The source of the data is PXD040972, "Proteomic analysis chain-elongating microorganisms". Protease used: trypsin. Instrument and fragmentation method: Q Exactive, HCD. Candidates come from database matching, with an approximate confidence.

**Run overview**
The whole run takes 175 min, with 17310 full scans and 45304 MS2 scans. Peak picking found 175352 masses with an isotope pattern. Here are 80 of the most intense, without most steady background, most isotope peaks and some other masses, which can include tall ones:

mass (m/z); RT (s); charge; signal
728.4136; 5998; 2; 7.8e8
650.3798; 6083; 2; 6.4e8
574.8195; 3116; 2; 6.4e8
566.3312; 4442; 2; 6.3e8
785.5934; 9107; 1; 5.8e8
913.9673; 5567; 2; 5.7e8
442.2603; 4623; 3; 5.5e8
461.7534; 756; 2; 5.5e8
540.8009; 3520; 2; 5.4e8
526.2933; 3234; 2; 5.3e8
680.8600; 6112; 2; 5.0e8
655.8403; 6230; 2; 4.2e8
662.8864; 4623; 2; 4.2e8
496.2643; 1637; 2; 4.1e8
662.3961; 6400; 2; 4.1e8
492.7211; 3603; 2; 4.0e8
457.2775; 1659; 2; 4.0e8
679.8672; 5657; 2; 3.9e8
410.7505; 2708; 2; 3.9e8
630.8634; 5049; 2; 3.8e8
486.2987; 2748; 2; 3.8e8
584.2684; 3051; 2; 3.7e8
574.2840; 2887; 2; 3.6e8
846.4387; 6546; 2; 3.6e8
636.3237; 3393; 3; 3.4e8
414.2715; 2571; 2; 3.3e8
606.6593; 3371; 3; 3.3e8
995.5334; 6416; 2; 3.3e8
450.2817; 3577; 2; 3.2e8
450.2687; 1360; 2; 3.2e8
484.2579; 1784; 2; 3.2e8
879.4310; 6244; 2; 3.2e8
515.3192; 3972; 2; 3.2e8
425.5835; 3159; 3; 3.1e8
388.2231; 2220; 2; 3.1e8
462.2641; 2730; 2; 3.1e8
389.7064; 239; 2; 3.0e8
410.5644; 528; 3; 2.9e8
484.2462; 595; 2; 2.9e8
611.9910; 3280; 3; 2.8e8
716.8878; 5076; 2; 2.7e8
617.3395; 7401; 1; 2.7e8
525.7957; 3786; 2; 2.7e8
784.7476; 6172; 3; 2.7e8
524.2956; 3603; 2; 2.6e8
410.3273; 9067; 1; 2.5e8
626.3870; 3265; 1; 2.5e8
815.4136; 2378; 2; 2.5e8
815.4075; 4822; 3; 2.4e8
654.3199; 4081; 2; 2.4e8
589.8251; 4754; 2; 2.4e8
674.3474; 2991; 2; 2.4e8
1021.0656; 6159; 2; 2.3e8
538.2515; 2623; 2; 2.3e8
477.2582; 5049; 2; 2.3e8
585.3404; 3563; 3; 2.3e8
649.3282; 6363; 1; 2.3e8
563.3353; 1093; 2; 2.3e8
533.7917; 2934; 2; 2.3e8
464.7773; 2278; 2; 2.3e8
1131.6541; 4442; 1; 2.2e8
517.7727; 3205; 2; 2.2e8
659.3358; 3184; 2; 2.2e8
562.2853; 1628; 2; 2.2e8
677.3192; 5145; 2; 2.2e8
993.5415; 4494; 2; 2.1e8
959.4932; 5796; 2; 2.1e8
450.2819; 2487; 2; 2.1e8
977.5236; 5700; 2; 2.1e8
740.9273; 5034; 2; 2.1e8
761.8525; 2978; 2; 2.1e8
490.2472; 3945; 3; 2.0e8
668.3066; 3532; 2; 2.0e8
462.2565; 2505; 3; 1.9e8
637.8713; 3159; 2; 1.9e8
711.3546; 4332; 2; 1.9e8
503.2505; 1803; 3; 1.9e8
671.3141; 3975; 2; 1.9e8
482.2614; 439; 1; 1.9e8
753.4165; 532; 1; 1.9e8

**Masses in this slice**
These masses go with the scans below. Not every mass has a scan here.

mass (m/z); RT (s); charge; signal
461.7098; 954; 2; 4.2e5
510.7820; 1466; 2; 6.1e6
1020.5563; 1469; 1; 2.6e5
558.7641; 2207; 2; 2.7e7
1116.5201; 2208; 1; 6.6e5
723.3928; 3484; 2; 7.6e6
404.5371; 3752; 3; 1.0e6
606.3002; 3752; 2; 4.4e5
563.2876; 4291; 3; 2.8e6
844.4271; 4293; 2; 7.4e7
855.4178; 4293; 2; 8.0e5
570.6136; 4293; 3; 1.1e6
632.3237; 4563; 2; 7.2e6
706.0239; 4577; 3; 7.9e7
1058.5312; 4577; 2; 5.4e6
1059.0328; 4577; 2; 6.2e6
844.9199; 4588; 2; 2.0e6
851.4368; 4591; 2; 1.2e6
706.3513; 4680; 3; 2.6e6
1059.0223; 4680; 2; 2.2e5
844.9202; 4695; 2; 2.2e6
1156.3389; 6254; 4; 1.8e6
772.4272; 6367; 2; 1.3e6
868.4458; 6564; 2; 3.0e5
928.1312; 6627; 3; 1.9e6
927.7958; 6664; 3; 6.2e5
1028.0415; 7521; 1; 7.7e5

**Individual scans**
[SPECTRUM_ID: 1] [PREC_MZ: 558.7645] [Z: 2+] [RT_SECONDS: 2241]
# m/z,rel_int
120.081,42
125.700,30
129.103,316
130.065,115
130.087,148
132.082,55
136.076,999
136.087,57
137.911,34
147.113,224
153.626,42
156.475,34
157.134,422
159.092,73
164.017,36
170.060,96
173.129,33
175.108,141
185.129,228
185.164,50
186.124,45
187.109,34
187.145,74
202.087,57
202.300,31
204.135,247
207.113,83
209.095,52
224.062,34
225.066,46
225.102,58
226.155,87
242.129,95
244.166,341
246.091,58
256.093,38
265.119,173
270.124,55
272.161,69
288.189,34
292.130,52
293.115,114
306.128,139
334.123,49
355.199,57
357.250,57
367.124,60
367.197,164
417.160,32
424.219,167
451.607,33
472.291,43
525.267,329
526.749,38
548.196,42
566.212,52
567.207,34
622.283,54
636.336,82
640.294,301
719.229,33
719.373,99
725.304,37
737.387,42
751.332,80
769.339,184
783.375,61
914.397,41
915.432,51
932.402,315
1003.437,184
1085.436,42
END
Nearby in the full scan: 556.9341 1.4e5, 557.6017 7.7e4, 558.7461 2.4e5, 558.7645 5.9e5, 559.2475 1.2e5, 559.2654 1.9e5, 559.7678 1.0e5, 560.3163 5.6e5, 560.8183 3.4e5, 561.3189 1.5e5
Leading candidate: LAYEDTGYGK, probability 99%
Explained peaks:
- y1-H2O, 129.103
- y1-NH3, 130.087
- Y immonium, 136.076
- y1, 147.113
- a2, 157.134
- b2, 185.129
- y2-H2O, 186.124
- y2-NH3, 187.109
- y2, 204.135
- int. YE-CO, 265.119
- int. YE, 293.115
- y3, 367.197
- y4, 424.219
- y5, 525.267
- y6-H2O, 622.283
- y6, 640.294
- y7-H2O, 751.332
- y7, 769.339
- y8-H2O, 914.397
- y8, 932.402
- y9, 1003.437

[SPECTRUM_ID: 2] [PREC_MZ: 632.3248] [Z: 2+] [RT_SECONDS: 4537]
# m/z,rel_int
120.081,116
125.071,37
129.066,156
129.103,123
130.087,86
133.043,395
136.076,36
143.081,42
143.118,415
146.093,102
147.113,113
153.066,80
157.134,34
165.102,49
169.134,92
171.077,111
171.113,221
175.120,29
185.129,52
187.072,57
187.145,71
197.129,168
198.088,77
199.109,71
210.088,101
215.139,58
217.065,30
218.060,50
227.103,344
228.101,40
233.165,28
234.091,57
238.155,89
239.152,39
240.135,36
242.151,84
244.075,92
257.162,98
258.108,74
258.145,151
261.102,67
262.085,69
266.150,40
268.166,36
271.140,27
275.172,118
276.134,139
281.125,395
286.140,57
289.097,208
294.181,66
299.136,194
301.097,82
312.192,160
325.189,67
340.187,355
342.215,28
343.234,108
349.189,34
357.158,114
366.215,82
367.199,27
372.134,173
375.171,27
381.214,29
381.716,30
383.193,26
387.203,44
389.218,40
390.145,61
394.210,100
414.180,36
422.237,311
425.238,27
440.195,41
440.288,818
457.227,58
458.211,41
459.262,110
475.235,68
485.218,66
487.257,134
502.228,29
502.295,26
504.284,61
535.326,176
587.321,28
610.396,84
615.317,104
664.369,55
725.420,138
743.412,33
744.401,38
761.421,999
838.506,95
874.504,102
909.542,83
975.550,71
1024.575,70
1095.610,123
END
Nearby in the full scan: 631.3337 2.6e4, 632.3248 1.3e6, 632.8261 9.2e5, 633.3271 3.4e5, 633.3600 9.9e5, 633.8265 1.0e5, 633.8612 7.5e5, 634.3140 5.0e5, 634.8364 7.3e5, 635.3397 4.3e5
Leading candidate: AGC[Carbamidomethyl]TIPEIFQK, probability 99%
Explained peaks:
- F immonium, 120.081
- b2, 129.066
- y1-H2O, 129.103
- y1-NH3, 130.087
- C(cam) immonium, 133.043
- y1, 147.113
- y2-H2O, 257.162
- y2-NH3, 258.145
- a3, 261.102
- y2, 275.172
- b3, 289.097
- int. TIP-H2O, 294.181
- int. TIP, 312.192
- int. IPE, 340.187
- int. C[Carbamidomethyl]TI-H2O, 357.158
- b4-H2O, 372.134
- int. C[Carbamidomethyl]TI, 375.171
- y6++, 381.214
- int. IFQ, 389.218
- b4, 390.145
- y3, 422.237
- b5-H2O, 485.218
- int. PEIF, 487.257
- y4, 535.326
- int. PEIFQ, 615.317
- y5, 664.369
- y6-H2O, 743.412
- y6-NH3, 744.401
- y6, 761.421
- y7, 874.504
- y8, 975.550

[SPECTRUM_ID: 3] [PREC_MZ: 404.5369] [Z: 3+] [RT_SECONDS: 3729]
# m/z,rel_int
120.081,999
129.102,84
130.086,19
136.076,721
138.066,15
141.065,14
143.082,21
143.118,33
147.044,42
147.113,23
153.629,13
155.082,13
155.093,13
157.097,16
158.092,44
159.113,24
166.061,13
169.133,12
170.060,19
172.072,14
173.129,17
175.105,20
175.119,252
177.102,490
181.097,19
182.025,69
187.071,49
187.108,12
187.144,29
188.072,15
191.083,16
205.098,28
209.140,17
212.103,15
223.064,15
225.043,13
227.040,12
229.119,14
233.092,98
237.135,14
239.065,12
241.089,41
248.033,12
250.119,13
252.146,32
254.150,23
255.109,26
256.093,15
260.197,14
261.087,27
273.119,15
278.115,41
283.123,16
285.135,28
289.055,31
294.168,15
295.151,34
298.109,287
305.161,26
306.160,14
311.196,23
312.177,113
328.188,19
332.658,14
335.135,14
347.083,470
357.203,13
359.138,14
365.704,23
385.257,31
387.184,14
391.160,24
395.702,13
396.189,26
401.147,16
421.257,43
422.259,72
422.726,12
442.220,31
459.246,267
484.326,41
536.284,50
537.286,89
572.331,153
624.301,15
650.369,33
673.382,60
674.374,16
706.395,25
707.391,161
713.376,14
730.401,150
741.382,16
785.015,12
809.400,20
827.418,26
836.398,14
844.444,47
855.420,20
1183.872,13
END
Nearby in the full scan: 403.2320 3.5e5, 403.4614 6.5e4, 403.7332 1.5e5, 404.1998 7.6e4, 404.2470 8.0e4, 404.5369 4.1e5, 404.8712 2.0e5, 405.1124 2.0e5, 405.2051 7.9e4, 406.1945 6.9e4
Leading candidate: GFYNGTIFHR, probability 99%
Explained peaks:
- F immonium, 120.081
- Y immonium, 136.076
- y1-NH3, 158.092
- int. NG, 172.072
- y1, 175.119
- a2, 177.102
- b2, 205.098
- int. YN-CO, 250.119
- int. NGT-H2O, 255.109
- int. NGT, 273.119
- int. YN, 278.115
- int. FH, 285.135
- y2-H2O, 294.168
- y2-NH3, 295.151
- y2, 312.177
- y5-H2O++, 328.188
- int. YNG, 335.135
- y6++, 365.704
- y7++, 422.726
- y3-NH3, 442.220
- y3, 459.246
- y4, 572.331
- y5, 673.382
- y6-NH3, 713.376
- y6, 730.401
- y7-NH3, 827.418
- y7, 844.444

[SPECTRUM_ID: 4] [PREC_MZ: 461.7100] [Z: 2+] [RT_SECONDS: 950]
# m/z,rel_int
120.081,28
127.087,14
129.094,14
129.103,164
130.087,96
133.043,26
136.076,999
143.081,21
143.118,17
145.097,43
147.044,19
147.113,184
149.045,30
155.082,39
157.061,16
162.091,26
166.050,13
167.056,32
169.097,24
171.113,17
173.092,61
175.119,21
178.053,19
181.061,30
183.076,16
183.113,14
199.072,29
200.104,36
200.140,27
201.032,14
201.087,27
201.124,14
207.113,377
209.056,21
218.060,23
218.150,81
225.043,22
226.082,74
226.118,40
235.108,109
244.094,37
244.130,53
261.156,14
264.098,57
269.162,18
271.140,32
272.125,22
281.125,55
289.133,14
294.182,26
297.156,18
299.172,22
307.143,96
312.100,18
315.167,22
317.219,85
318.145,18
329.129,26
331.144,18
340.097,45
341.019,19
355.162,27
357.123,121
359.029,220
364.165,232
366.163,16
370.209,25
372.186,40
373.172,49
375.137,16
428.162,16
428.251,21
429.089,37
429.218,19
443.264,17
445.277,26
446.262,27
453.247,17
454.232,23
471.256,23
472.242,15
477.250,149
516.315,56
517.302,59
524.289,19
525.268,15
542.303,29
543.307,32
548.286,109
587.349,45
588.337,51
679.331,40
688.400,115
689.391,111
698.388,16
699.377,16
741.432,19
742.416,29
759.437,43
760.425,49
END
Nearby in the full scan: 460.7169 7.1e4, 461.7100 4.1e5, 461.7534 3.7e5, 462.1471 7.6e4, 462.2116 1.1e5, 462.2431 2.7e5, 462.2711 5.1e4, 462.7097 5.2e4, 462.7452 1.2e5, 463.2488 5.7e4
Leading candidate: ENMAIGC[Carbamidomethyl]K, probability 99%
Explained peaks:
- y1-H2O, 129.103
- y1-NH3, 130.087
- C(cam) immonium, 133.043
- y1, 147.113
- b2-H2O, 226.082
- b2, 244.094
- y2-H2O, 289.133
- y2, 307.143
- int. IGC[Carbamidomethyl], 331.144
- b3-H2O, 357.123
- y3, 364.165
- b3, 375.137
- b4-H2O, 428.162
- y4, 477.250
- y5, 548.286
- y6, 679.331

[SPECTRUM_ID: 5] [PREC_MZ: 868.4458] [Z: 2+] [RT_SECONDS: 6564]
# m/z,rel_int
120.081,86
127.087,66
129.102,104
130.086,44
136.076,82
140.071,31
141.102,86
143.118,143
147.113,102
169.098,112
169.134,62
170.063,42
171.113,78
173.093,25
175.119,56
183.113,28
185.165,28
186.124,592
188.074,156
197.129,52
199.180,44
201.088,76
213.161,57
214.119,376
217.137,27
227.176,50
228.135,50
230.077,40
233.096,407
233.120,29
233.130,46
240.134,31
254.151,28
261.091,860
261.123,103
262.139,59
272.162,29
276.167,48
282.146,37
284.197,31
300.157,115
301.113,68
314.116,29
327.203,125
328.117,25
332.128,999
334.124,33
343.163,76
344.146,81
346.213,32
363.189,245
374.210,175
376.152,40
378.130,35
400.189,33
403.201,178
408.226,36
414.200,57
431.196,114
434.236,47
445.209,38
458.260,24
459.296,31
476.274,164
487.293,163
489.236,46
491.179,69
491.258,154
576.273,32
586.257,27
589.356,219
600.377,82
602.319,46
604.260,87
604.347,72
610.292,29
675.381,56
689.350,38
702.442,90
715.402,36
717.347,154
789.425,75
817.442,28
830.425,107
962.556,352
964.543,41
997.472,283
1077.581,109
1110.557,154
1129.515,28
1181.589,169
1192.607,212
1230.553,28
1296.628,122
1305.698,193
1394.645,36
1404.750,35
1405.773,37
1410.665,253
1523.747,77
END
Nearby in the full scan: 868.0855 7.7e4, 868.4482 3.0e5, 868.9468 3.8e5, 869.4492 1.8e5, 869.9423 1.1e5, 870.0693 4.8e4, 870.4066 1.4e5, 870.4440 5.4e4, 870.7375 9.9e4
Leading candidate: MEAVLDDPYILITDK, probability 99%
Explained peaks:
- y1-H2O, 129.102
- y1-NH3, 130.086
- Y immonium, 136.076
- y1, 147.113
- a2, 233.096
- b2, 261.091
- y2, 262.139
- int. EAV-H2O, 282.146
- int. AVL, 284.197
- int. EAV, 300.157
- b3-H2O, 314.116
- int. DDP, 328.117
- b3, 332.128
- int. LDD, 344.146
- y3, 363.189
- int. PYI, 374.210
- int. DPY, 376.152
- a4, 403.201
- b4, 431.196
- y4-H2O, 458.260
- y4, 476.274
- int. PYIL, 487.293
- int. DPYI, 489.236
- int. DDPY, 491.179
- y5, 589.356
- int. PYILI, 600.377
- y6, 702.442
- y8, 962.556
- y9, 1077.581
- b10-H2O, 1129.515
- y10, 1192.607
- y11, 1305.698
- y12, 1404.750

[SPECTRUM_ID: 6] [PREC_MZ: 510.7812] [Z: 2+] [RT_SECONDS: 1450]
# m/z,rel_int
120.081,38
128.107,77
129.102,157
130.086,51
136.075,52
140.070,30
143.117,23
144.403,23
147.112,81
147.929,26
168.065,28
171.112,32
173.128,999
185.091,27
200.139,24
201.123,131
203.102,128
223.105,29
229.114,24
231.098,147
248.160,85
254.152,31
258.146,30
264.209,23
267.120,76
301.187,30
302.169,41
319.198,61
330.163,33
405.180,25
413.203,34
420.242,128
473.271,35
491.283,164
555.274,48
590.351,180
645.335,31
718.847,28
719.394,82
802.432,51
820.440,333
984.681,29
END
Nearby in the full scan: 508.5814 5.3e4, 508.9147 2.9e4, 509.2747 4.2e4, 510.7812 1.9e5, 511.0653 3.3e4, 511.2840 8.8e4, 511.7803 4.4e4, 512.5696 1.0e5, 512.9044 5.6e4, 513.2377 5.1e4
Leading candidate: SITEVATATK, probability 99%
Explained peaks:
- y1-H2O, 129.102
- y1-NH3, 130.086
- int. VA-CO, 143.117
- y1, 147.112
- int. VA, 171.112
- a2, 173.128
- b2, 201.123
- int. TE-CO, 203.102
- int. TE, 231.098
- y2, 248.160
- y3-H2O, 301.187
- b3, 302.169
- y3, 319.198
- int. TEV, 330.163
- b4-H2O, 413.203
- y4, 420.242
- y5-H2O, 473.271
- y5, 491.283
- y6, 590.351
- y7, 719.394
- y8-H2O, 802.432
- y8, 820.440

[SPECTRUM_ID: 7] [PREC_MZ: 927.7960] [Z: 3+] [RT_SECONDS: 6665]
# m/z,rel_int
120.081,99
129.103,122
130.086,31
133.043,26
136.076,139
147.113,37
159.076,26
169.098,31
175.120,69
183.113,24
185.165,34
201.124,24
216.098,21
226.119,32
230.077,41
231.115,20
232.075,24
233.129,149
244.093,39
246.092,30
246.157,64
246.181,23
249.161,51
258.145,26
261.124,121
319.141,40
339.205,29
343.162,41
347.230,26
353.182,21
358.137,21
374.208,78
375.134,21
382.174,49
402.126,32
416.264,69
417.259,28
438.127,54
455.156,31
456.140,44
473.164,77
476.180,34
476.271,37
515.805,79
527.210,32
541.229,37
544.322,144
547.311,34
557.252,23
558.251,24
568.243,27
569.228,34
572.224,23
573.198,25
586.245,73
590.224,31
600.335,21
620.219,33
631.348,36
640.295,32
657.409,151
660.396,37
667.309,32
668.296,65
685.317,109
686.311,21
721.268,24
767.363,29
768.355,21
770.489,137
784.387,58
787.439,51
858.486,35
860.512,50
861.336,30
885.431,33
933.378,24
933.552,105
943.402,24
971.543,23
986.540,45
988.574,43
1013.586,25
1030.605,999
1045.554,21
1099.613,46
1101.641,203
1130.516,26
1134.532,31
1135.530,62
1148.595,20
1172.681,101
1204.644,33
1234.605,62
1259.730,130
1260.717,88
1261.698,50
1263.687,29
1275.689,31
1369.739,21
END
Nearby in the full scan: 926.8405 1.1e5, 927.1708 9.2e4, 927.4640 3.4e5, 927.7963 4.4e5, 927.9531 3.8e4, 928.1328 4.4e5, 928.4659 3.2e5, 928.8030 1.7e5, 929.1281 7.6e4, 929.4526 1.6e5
Leading candidate: KVIGSDTFDNGVIC[Carbamidomethyl]ASEQSIIAETVK, probability 90%
Explained peaks:
- F immonium, 120.081
- y1-H2O, 129.103
- y1-NH3, 130.086
- C(cam) immonium, 133.043
- y1, 147.113
- y2, 246.181
- y3, 347.230
- y4, 476.271
- y5, 547.311
- b6, 600.335
- y6, 660.396
- y8, 860.512
- y9-NH3, 971.543
- y9, 988.574
- y10-H2O, 1099.613
- b11, 1134.532
- y11, 1204.644
- y12, 1275.689

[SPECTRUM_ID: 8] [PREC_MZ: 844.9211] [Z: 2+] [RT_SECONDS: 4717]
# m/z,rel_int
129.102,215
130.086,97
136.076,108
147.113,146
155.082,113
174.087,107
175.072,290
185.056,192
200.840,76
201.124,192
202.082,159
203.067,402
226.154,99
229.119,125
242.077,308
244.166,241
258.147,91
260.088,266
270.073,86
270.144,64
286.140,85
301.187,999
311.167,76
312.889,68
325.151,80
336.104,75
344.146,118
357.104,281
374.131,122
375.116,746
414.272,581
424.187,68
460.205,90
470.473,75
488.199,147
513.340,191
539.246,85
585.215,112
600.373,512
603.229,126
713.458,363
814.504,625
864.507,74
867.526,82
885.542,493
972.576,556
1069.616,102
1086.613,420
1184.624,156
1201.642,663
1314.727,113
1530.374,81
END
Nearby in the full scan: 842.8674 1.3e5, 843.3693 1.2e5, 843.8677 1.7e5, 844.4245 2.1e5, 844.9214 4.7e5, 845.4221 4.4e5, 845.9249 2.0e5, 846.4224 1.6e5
Leading candidate: N[Deamidated]SGDLDNSATLSVIGPK, probability 98%
Explained peaks:
- y1-H2O, 129.102
- y1-NH3, 130.086
- y1, 147.113
- int. GP, 155.082
- int. NS-CO, 174.087
- a2, 175.072
- b2-H2O, 185.056
- int. LS, 201.124
- int. NS, 202.082
- b2, 203.067
- y2-H2O, 226.154
- int. DL, 229.119
- b3-H2O, 242.077
- y2, 244.166
- b3, 260.088
- int. GDL, 286.140
- y3, 301.187
- int. DLD, 344.146
- b4-H2O, 357.104
- b4, 375.116
- y4, 414.272
- a5, 460.205
- b5, 488.199
- y5, 513.340
- b6-H2O, 585.215
- y6, 600.373
- b6, 603.229
- y7, 713.458
- y8, 814.504
- y9-H2O, 867.526
- y9, 885.542
- y10, 972.576
- y11, 1086.613
- y12-NH3, 1184.624
- y12, 1201.642
- y13, 1314.727

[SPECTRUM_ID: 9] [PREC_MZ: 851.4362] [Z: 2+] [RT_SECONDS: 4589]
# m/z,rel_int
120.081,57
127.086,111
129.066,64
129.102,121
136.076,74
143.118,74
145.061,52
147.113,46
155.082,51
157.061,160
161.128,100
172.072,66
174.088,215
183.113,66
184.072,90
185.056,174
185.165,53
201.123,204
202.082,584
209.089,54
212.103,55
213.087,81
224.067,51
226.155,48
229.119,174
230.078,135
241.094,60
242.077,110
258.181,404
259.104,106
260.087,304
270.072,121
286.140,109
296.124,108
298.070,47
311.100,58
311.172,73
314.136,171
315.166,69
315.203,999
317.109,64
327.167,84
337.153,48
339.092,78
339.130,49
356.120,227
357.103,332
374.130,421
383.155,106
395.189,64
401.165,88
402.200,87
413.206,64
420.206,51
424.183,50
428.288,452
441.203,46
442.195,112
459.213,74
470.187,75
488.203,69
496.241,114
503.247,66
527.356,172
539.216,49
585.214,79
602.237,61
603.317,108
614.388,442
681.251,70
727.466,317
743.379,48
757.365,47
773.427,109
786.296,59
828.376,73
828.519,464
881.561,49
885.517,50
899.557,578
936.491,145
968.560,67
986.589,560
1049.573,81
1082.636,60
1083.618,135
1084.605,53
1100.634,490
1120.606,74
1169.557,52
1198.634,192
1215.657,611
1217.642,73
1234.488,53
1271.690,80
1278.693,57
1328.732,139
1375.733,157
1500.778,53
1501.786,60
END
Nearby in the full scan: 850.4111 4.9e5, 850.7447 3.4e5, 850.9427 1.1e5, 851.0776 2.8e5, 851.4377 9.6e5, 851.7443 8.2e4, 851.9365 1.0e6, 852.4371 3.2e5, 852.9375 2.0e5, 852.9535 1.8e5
Leading candidate: unknown

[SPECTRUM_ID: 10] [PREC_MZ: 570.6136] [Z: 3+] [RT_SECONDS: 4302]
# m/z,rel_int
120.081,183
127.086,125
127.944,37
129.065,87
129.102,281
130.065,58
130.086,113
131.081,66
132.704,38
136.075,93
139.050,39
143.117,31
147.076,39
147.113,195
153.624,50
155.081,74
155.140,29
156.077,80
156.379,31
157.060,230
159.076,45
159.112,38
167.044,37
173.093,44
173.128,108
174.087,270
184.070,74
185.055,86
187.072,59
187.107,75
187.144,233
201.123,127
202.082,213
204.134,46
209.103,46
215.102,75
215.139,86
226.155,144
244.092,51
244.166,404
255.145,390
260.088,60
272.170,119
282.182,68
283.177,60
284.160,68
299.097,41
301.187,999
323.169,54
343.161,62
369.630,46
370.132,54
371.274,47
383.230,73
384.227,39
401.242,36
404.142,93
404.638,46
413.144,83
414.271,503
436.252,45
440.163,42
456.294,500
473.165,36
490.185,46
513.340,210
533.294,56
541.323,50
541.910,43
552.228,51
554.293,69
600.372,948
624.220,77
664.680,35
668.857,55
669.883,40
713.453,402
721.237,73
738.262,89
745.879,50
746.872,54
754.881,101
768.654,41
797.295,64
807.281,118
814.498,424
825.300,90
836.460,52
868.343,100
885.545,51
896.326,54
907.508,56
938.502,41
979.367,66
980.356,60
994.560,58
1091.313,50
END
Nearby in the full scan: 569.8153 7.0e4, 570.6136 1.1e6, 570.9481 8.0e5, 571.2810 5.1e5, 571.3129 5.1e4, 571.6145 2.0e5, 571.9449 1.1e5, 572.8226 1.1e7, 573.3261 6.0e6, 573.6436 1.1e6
Relative to scan 8, this peptide measures about 20.99 Da heavier. The peaks in common include that scan's y2, y3, y4, y5, y6, y7, y8 and y9. Shifted by that mass: that scan's b6 to 624.220.
Leading candidate: NSGDLDNSATLSVIGPK with a sodium ion in place of a proton (+21.982 Da) (unlocalised), probability 90%
Explained peaks:
- int. GP-CO, 127.086
- y1-H2O, 129.102
- y1-NH3, 130.086
- int. SA-CO, 131.081
- y1, 147.113
- int. GP, 155.081
- int. SA, 159.076
- int. SV-CO, 159.112
- int. AT, 173.093
- int. LS-CO, 173.128
- a2, 174.087
- b2-H2O, 184.070
- b2-NH3, 185.055
- int. SV, 187.107
- int. TL-CO, 187.144
- int. LS, 201.123
- b2, 202.082
- int. TL, 215.139
- y2-H2O, 226.155
- y2, 244.166
- int. SGD, 260.088
- y3-H2O, 283.177
- y3-NH3, 284.160
- y3, 301.187
- int. TLSV, 401.242
- y4, 414.271
- y5, 513.340
- y6, 600.372
- b6, 624.220
- y13++, 668.857
- y7, 713.453
- b7-NH3, 721.237
- b7, 738.262
- y15-H2O++, 745.879
- y15++, 754.881
- b8-H2O, 807.281
- y8, 814.498
- b8, 825.300
- a9, 868.343
- y9, 885.545
- b9, 896.326
- b10-H2O, 979.367
- b10-NH3, 980.356

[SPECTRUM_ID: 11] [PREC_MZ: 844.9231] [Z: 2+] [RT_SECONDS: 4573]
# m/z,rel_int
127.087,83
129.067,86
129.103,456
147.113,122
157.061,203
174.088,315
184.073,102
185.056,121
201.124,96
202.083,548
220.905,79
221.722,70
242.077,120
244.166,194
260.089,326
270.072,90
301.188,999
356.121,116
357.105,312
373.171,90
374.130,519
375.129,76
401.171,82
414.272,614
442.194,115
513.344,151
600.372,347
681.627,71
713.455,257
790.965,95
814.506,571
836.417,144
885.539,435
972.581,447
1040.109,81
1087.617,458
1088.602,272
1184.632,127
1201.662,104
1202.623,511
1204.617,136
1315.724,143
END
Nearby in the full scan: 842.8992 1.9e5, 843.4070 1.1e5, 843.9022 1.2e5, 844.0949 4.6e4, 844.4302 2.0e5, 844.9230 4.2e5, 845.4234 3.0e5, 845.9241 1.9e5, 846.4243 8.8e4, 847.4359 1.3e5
Same precursor as scan 8, but 2 min earlier. A modification may sit on another residue here, which would move the fragments between the two sites. Recurring here: scan 8's y3, y4, y5, y6, y7, y8, y9 and y10.
Leading candidate: NSGDLDN[Deamidated]SATLSVIGPK, probability 99%
Explained peaks:
- y1-H2O, 129.103
- y1, 147.113
- a2, 174.088
- b2-H2O, 184.073
- b2-NH3, 185.056
- int. LS, 201.124
- b2, 202.083
- b3-NH3, 242.077
- y2, 244.166
- int. SGD, 260.089
- y3, 301.188
- b4-H2O, 356.121
- b4-NH3, 357.105
- int. SGDL, 373.171
- b4, 374.130
- y4, 414.272
- y5, 513.344
- y6, 600.372
- y7, 713.455
- y8, 814.506
- prec-NH3++, 836.417
- y9, 885.539
- y10, 972.581
- y11, 1087.617
- y12-H2O, 1184.632
- y12, 1202.623
- y13, 1315.724

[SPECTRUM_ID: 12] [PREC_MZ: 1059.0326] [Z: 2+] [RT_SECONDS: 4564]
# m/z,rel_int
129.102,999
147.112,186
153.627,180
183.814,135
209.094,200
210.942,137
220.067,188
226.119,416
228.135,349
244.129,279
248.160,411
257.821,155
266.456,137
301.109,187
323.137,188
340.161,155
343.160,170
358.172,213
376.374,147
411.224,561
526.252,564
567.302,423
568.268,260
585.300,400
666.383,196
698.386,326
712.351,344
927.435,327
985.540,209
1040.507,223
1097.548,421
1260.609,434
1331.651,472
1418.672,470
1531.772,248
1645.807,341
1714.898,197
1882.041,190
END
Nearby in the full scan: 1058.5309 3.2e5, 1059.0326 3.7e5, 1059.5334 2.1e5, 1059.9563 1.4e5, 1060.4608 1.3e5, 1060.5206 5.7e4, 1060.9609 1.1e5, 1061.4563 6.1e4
Leading candidate: INDKNLSAYGLNTSVDYTK via the M+1 peak, probability 99%
Explained peaks:
- y1-H2O, 129.102
- y1, 147.112
- b2, 228.135
- int. DK, 244.129
- y2, 248.160
- b3, 343.160
- int. NDK, 358.172
- y3, 411.224
- y4, 526.252
- b5-NH3, 568.268
- b5, 585.300
- b6, 698.386
- y6, 712.351
- y8, 927.435
- y10, 1097.548
- y11, 1260.609
- y12, 1331.651
- y13, 1418.672
- y14, 1531.772
- y15, 1645.807

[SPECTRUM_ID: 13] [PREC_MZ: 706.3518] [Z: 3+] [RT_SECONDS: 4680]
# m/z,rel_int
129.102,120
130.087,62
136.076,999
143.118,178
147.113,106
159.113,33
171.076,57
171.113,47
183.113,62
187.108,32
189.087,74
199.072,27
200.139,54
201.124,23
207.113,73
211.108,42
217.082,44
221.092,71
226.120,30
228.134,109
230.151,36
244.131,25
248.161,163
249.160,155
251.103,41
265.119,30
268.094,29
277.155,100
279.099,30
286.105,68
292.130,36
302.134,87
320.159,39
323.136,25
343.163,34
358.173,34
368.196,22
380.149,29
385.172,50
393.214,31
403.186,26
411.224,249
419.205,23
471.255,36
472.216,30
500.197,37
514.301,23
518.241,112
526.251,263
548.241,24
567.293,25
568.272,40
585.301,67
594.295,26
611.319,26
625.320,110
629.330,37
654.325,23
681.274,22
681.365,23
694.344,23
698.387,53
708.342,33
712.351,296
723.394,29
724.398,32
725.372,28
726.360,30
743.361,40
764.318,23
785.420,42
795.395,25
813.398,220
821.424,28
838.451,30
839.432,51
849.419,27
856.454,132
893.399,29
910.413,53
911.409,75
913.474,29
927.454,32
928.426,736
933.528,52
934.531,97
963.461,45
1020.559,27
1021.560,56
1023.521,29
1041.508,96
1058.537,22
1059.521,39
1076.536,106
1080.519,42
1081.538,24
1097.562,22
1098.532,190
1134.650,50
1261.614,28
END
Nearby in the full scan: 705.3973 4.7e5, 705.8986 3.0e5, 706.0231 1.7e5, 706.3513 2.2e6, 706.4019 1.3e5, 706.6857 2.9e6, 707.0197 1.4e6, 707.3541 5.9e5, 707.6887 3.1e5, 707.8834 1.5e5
Leading candidate: INDKNLSAYGLN[Deamidated]TSVDYTK, probability 99%
Explained peaks:
- y1-H2O, 129.102
- y1-NH3, 130.087
- Y immonium, 136.076
- int. GL-CO, 143.118
- y1, 147.113
- int. SV-CO, 159.113
- int. TS-H2O, 171.076
- int. GL, 171.113
- int. LS-H2O, 183.113
- int. SV, 187.108
- int. TS, 189.087
- int. N[Deamidated]T-H2O, 199.072
- a2, 200.139
- int. LS, 201.124
- b2-NH3, 211.108
- int. N[Deamidated]T, 217.082
- int. YG, 221.092
- b2, 228.134
- y2-H2O, 230.151
- int. DK, 244.131
- y2, 248.161
- int. DY-CO, 251.103
- int. YT, 265.119
- int. DY, 279.099
- int. AYG, 292.130
- int. SVD, 302.134
- b3, 343.163
- int. NDK, 358.173
- b7++, 393.214
- y3, 411.224
- b4, 471.255
- int. NDKN, 472.216
- y4, 526.251
- b5-H2O, 567.293
- b5-NH3, 568.272
- b5, 585.301
- y5, 625.320
- y6-H2O, 694.344
- b6, 698.387
- y6, 712.351
- b7, 785.420
- y7-H2O, 795.395
- y7, 813.398
- b8-NH3, 839.432
- b8, 856.454
- y8-H2O, 910.413
- y8, 928.426
- y9, 1041.508
- b10-H2O, 1058.537
- b10-NH3, 1059.521
- b10, 1076.536
- y10-H2O, 1080.519
- y10, 1098.532

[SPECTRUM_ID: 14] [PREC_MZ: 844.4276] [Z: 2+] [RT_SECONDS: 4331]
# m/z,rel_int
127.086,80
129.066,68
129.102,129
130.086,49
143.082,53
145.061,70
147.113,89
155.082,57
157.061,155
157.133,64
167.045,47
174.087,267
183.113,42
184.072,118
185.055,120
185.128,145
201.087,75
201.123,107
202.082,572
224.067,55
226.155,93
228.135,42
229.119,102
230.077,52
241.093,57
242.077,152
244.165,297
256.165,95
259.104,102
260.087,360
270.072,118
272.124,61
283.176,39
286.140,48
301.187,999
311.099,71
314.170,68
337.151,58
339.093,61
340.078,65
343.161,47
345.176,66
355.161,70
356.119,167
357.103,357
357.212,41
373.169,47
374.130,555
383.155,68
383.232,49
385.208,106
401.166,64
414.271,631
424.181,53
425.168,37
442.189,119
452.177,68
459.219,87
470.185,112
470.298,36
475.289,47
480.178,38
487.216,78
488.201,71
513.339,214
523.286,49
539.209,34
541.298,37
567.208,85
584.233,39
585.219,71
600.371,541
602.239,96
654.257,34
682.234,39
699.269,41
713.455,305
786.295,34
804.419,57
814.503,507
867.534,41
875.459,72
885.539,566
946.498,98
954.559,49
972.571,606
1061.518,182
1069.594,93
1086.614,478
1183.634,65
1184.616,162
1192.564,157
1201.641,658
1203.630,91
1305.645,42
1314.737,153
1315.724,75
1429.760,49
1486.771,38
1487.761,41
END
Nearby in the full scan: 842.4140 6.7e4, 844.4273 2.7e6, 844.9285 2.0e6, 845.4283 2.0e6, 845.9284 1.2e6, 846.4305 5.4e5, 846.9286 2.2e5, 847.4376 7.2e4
Compared with scan 8, this peptide measures about 0.99 Da lighter. Shared peaks include that scan's y6, y7, y8, y9, y10, y11, y12 and y13. Shifted by that mass: scan 8's b2 to 202.082, b3 to 259.104, b4 to 374.130, b5 to 487.216, b6 to 602.239.
Leading candidate: NSGDLDNSATLSVIGPK, probability 99%
Explained peaks:
- int. GP-CO, 127.086
- y1-H2O, 129.102
- y1-NH3, 130.086
- int. SG, 145.061
- y1, 147.113
- int. GP, 155.082
- a2, 174.087
- int. LS-H2O, 183.113
- b2-H2O, 184.072
- b2-NH3, 185.055
- int. LS, 201.123
- b2, 202.082
- y2-H2O, 226.155
- int. DL, 229.119
- int. DN, 230.077
- b3-H2O, 241.093
- b3-NH3, 242.077
- y2, 244.165
- b3, 259.104
- int. SGD, 260.087
- y3-H2O, 283.176
- int. GDL, 286.140
- y3, 301.187
- int. LDN, 343.161
- b4-H2O, 356.119
- b4-NH3, 357.103
- int. SVIG, 357.212
- int. SGDL, 373.169
- b4, 374.130
- int. GDLD, 401.166
- y4, 414.271
- a5, 459.219
- b5-NH3, 470.185
- b5, 487.216
- y5, 513.339
- b6-H2O, 584.233
- b6-NH3, 585.219
- y6, 600.371
- b6, 602.239
- y7, 713.455
- b8-NH3, 786.295
- y8, 814.503
- y9-H2O, 867.534
- y9, 885.539
- y10-H2O, 954.559
- y10, 972.571
- y11-NH3, 1069.594
- y11, 1086.614
- y12-H2O, 1183.634
- y12-NH3, 1184.616
- y12, 1201.641
- y13, 1314.737
- y14, 1429.760
- y15, 1486.771
- y15 isotope, 1487.761

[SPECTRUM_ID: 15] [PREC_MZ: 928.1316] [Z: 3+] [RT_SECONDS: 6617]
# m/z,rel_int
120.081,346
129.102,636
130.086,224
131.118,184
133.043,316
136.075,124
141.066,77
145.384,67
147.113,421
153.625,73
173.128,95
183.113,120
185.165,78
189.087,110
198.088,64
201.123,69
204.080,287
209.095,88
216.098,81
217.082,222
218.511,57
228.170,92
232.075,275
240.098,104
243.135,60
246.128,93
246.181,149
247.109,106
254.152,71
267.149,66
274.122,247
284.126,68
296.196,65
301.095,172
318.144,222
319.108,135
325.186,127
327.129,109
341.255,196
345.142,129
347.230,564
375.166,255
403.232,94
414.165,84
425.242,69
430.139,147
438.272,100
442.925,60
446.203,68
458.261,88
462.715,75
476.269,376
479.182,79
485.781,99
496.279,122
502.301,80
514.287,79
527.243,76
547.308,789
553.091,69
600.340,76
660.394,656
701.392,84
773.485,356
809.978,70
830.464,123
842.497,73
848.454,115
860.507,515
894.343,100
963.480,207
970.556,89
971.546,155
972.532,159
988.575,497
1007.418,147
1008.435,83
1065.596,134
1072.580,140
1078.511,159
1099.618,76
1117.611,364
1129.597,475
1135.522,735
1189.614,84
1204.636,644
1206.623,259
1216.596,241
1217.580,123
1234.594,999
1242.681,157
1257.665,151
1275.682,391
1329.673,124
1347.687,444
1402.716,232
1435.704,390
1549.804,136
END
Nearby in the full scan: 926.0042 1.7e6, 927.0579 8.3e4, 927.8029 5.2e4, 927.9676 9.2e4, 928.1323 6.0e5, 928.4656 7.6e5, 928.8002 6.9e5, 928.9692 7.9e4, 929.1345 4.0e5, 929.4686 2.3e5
Relative to scan 7, the neutral mass is about 1.01 Da heavier. The peaks in common include that scan's y3, y4, y5, y6, y8, y9, y11 and y12. Moved by the same mass: that scan's b11 to 1135.522.
Leading candidate: KVIGSDTFDN[Deamidated]GVIC[Carbamidomethyl]ASEQSIIAETVK, probability 99%
Explained peaks:
- F immonium, 120.081
- y1-H2O, 129.102
- y1-NH3, 130.086
- C(cam) immonium, 133.043
- y1, 147.113
- int. SI-CO, 173.128
- int. SI-H2O, 183.113
- int. DT-CO, 189.087
- int. QS-H2O, 198.088
- int. SI, 201.123
- int. C[Carbamidomethyl]A-CO, 204.080
- int. QS, 216.098
- int. DT, 217.082
- b2, 228.170
- int. C[Carbamidomethyl]A, 232.075
- int. IC[Carbamidomethyl]-CO, 246.128
- y2, 246.181
- int. IC[Carbamidomethyl], 274.122
- int. C[Carbamidomethyl]AS-H2O, 301.095
- int. C[Carbamidomethyl]AS, 319.108
- int. SEQ-H2O, 327.129
- b3, 341.255
- int. SEQ, 345.142
- y3, 347.230
- y4-H2O, 458.261
- y4, 476.269
- int. DTFD, 479.182
- y9-H2O++, 485.781
- y5, 547.308
- b6, 600.340
- y6, 660.394
- b7, 701.392
- y7, 773.485
- y8-H2O, 842.497
- b8, 848.454
- y8, 860.507
- b9, 963.480
- y9-H2O, 970.556
- y9-NH3, 971.546
- y9, 988.575
- b10, 1078.511
- y10-H2O, 1099.618
- y10, 1117.611
- b11, 1135.522
- y11, 1204.636
- b12-H2O, 1216.596
- b12-NH3, 1217.580
- b12, 1234.594
- y12-H2O, 1257.665
- y12, 1275.682
- b13-H2O, 1329.673
- b13, 1347.687
- y13, 1435.704

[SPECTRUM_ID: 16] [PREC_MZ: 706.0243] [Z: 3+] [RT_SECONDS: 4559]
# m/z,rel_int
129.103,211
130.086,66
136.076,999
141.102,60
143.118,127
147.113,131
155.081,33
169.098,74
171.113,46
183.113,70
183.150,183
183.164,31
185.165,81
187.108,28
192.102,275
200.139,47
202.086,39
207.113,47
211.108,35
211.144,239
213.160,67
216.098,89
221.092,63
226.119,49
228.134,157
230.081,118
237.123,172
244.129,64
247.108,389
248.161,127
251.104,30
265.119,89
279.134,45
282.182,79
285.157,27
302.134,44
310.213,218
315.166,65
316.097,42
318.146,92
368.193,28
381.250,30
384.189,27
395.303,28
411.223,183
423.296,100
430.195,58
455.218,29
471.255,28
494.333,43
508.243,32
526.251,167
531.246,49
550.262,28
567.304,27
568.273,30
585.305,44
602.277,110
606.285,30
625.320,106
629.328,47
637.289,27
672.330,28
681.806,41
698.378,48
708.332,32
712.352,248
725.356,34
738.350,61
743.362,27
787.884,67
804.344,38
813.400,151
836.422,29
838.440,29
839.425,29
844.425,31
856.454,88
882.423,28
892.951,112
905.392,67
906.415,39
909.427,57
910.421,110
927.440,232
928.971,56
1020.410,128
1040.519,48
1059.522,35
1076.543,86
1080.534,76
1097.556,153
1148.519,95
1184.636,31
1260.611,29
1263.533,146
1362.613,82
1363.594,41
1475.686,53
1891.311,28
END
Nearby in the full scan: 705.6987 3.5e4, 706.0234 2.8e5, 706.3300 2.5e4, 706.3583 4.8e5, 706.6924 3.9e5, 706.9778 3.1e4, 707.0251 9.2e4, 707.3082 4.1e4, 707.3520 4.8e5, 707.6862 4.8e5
Against scan 13, the neutral mass is about 0.98 Da lighter. Recurring here: scan 13's b10, y1, y2, y3, y4, y5, y6 and y7. Shifted by that mass: scan 13's y8 to 927.440, y9 to 1040.519, y10 to 1097.556.
Leading candidate: INDKNLSAYGLNTSVDYTK, probability 99%
Explained peaks:
- y1-H2O, 129.103
- y1-NH3, 130.086
- Y immonium, 136.076
- int. GL-CO, 143.118
- y1, 147.113
- int. SV-H2O, 169.098
- int. GL, 171.113
- int. SV, 187.108
- a2, 200.139
- b2-NH3, 211.108
- int. NT, 216.098
- int. YG, 221.092
- b2, 228.134
- int. YT-CO, 237.123
- int. DK, 244.129
- int. YT-H2O, 247.108
- y2, 248.161
- int. YT, 265.119
- int. GLN, 285.157
- int. SVD, 302.134
- a3, 315.166
- y3, 411.223
- y8-H2O++, 455.218
- b4, 471.255
- y4-H2O, 508.243
- y4, 526.251
- b5-NH3, 568.273
- b5, 585.305
- y5, 625.320
- b6, 698.378
- y6, 712.352
- y7, 813.400
- b8-H2O, 838.440
- b8-NH3, 839.425
- b16-H2O++, 844.425
- b8, 856.454
- y8-H2O, 909.427
- y8-NH3, 910.421
- y8, 927.440
- y9, 1040.519
- b10-NH3, 1059.522
- b10, 1076.543
- y10-NH3, 1080.534
- y10, 1097.556
- y11, 1260.611

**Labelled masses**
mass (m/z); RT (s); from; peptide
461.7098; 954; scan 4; ENMAIGC[Carbamidomethyl]K
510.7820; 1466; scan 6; SITEVATATK
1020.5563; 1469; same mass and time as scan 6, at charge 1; SITEVATATK
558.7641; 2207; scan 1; LAYEDTGYGK
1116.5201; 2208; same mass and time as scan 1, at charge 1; LAYEDTGYGK
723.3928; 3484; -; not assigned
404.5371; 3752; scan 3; GFYNGTIFHR
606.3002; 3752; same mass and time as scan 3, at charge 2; GFYNGTIFHR
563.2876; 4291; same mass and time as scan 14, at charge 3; NSGDLDNSATLSVIGPK
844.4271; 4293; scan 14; NSGDLDNSATLSVIGPK
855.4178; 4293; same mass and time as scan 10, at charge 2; NSGDLDNSATLSVIGPK and a sodium ion in place of a proton (+21.982 Da), position not fixed by the fragments
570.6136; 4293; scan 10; NSGDLDNSATLSVIGPK, carrying a sodium ion in place of a proton (+21.982 Da) at an undetermined site
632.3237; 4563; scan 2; AGC[Carbamidomethyl]TIPEIFQK
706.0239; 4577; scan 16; INDKNLSAYGLNTSVDYTK
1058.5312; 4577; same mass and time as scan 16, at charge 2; INDKNLSAYGLNTSVDYTK
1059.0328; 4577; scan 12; INDKNLSAYGLNTSVDYTK via the M+1 peak
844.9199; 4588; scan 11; NSGDLDN[Deamidated]SATLSVIGPK
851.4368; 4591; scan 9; not assigned
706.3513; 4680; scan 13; INDKNLSAYGLN[Deamidated]TSVDYTK
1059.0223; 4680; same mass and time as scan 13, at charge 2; INDKNLSAYGLN[Deamidated]TSVDYTK
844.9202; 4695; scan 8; N[Deamidated]SGDLDNSATLSVIGPK
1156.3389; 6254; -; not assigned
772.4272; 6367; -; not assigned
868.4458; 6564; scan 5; MEAVLDDPYILITDK
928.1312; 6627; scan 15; KVIGSDTFDN[Deamidated]GVIC[Carbamidomethyl]ASEQSIIAETVK
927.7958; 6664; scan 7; KVIGSDTFDNGVIC[Carbamidomethyl]ASEQSIIAETVK
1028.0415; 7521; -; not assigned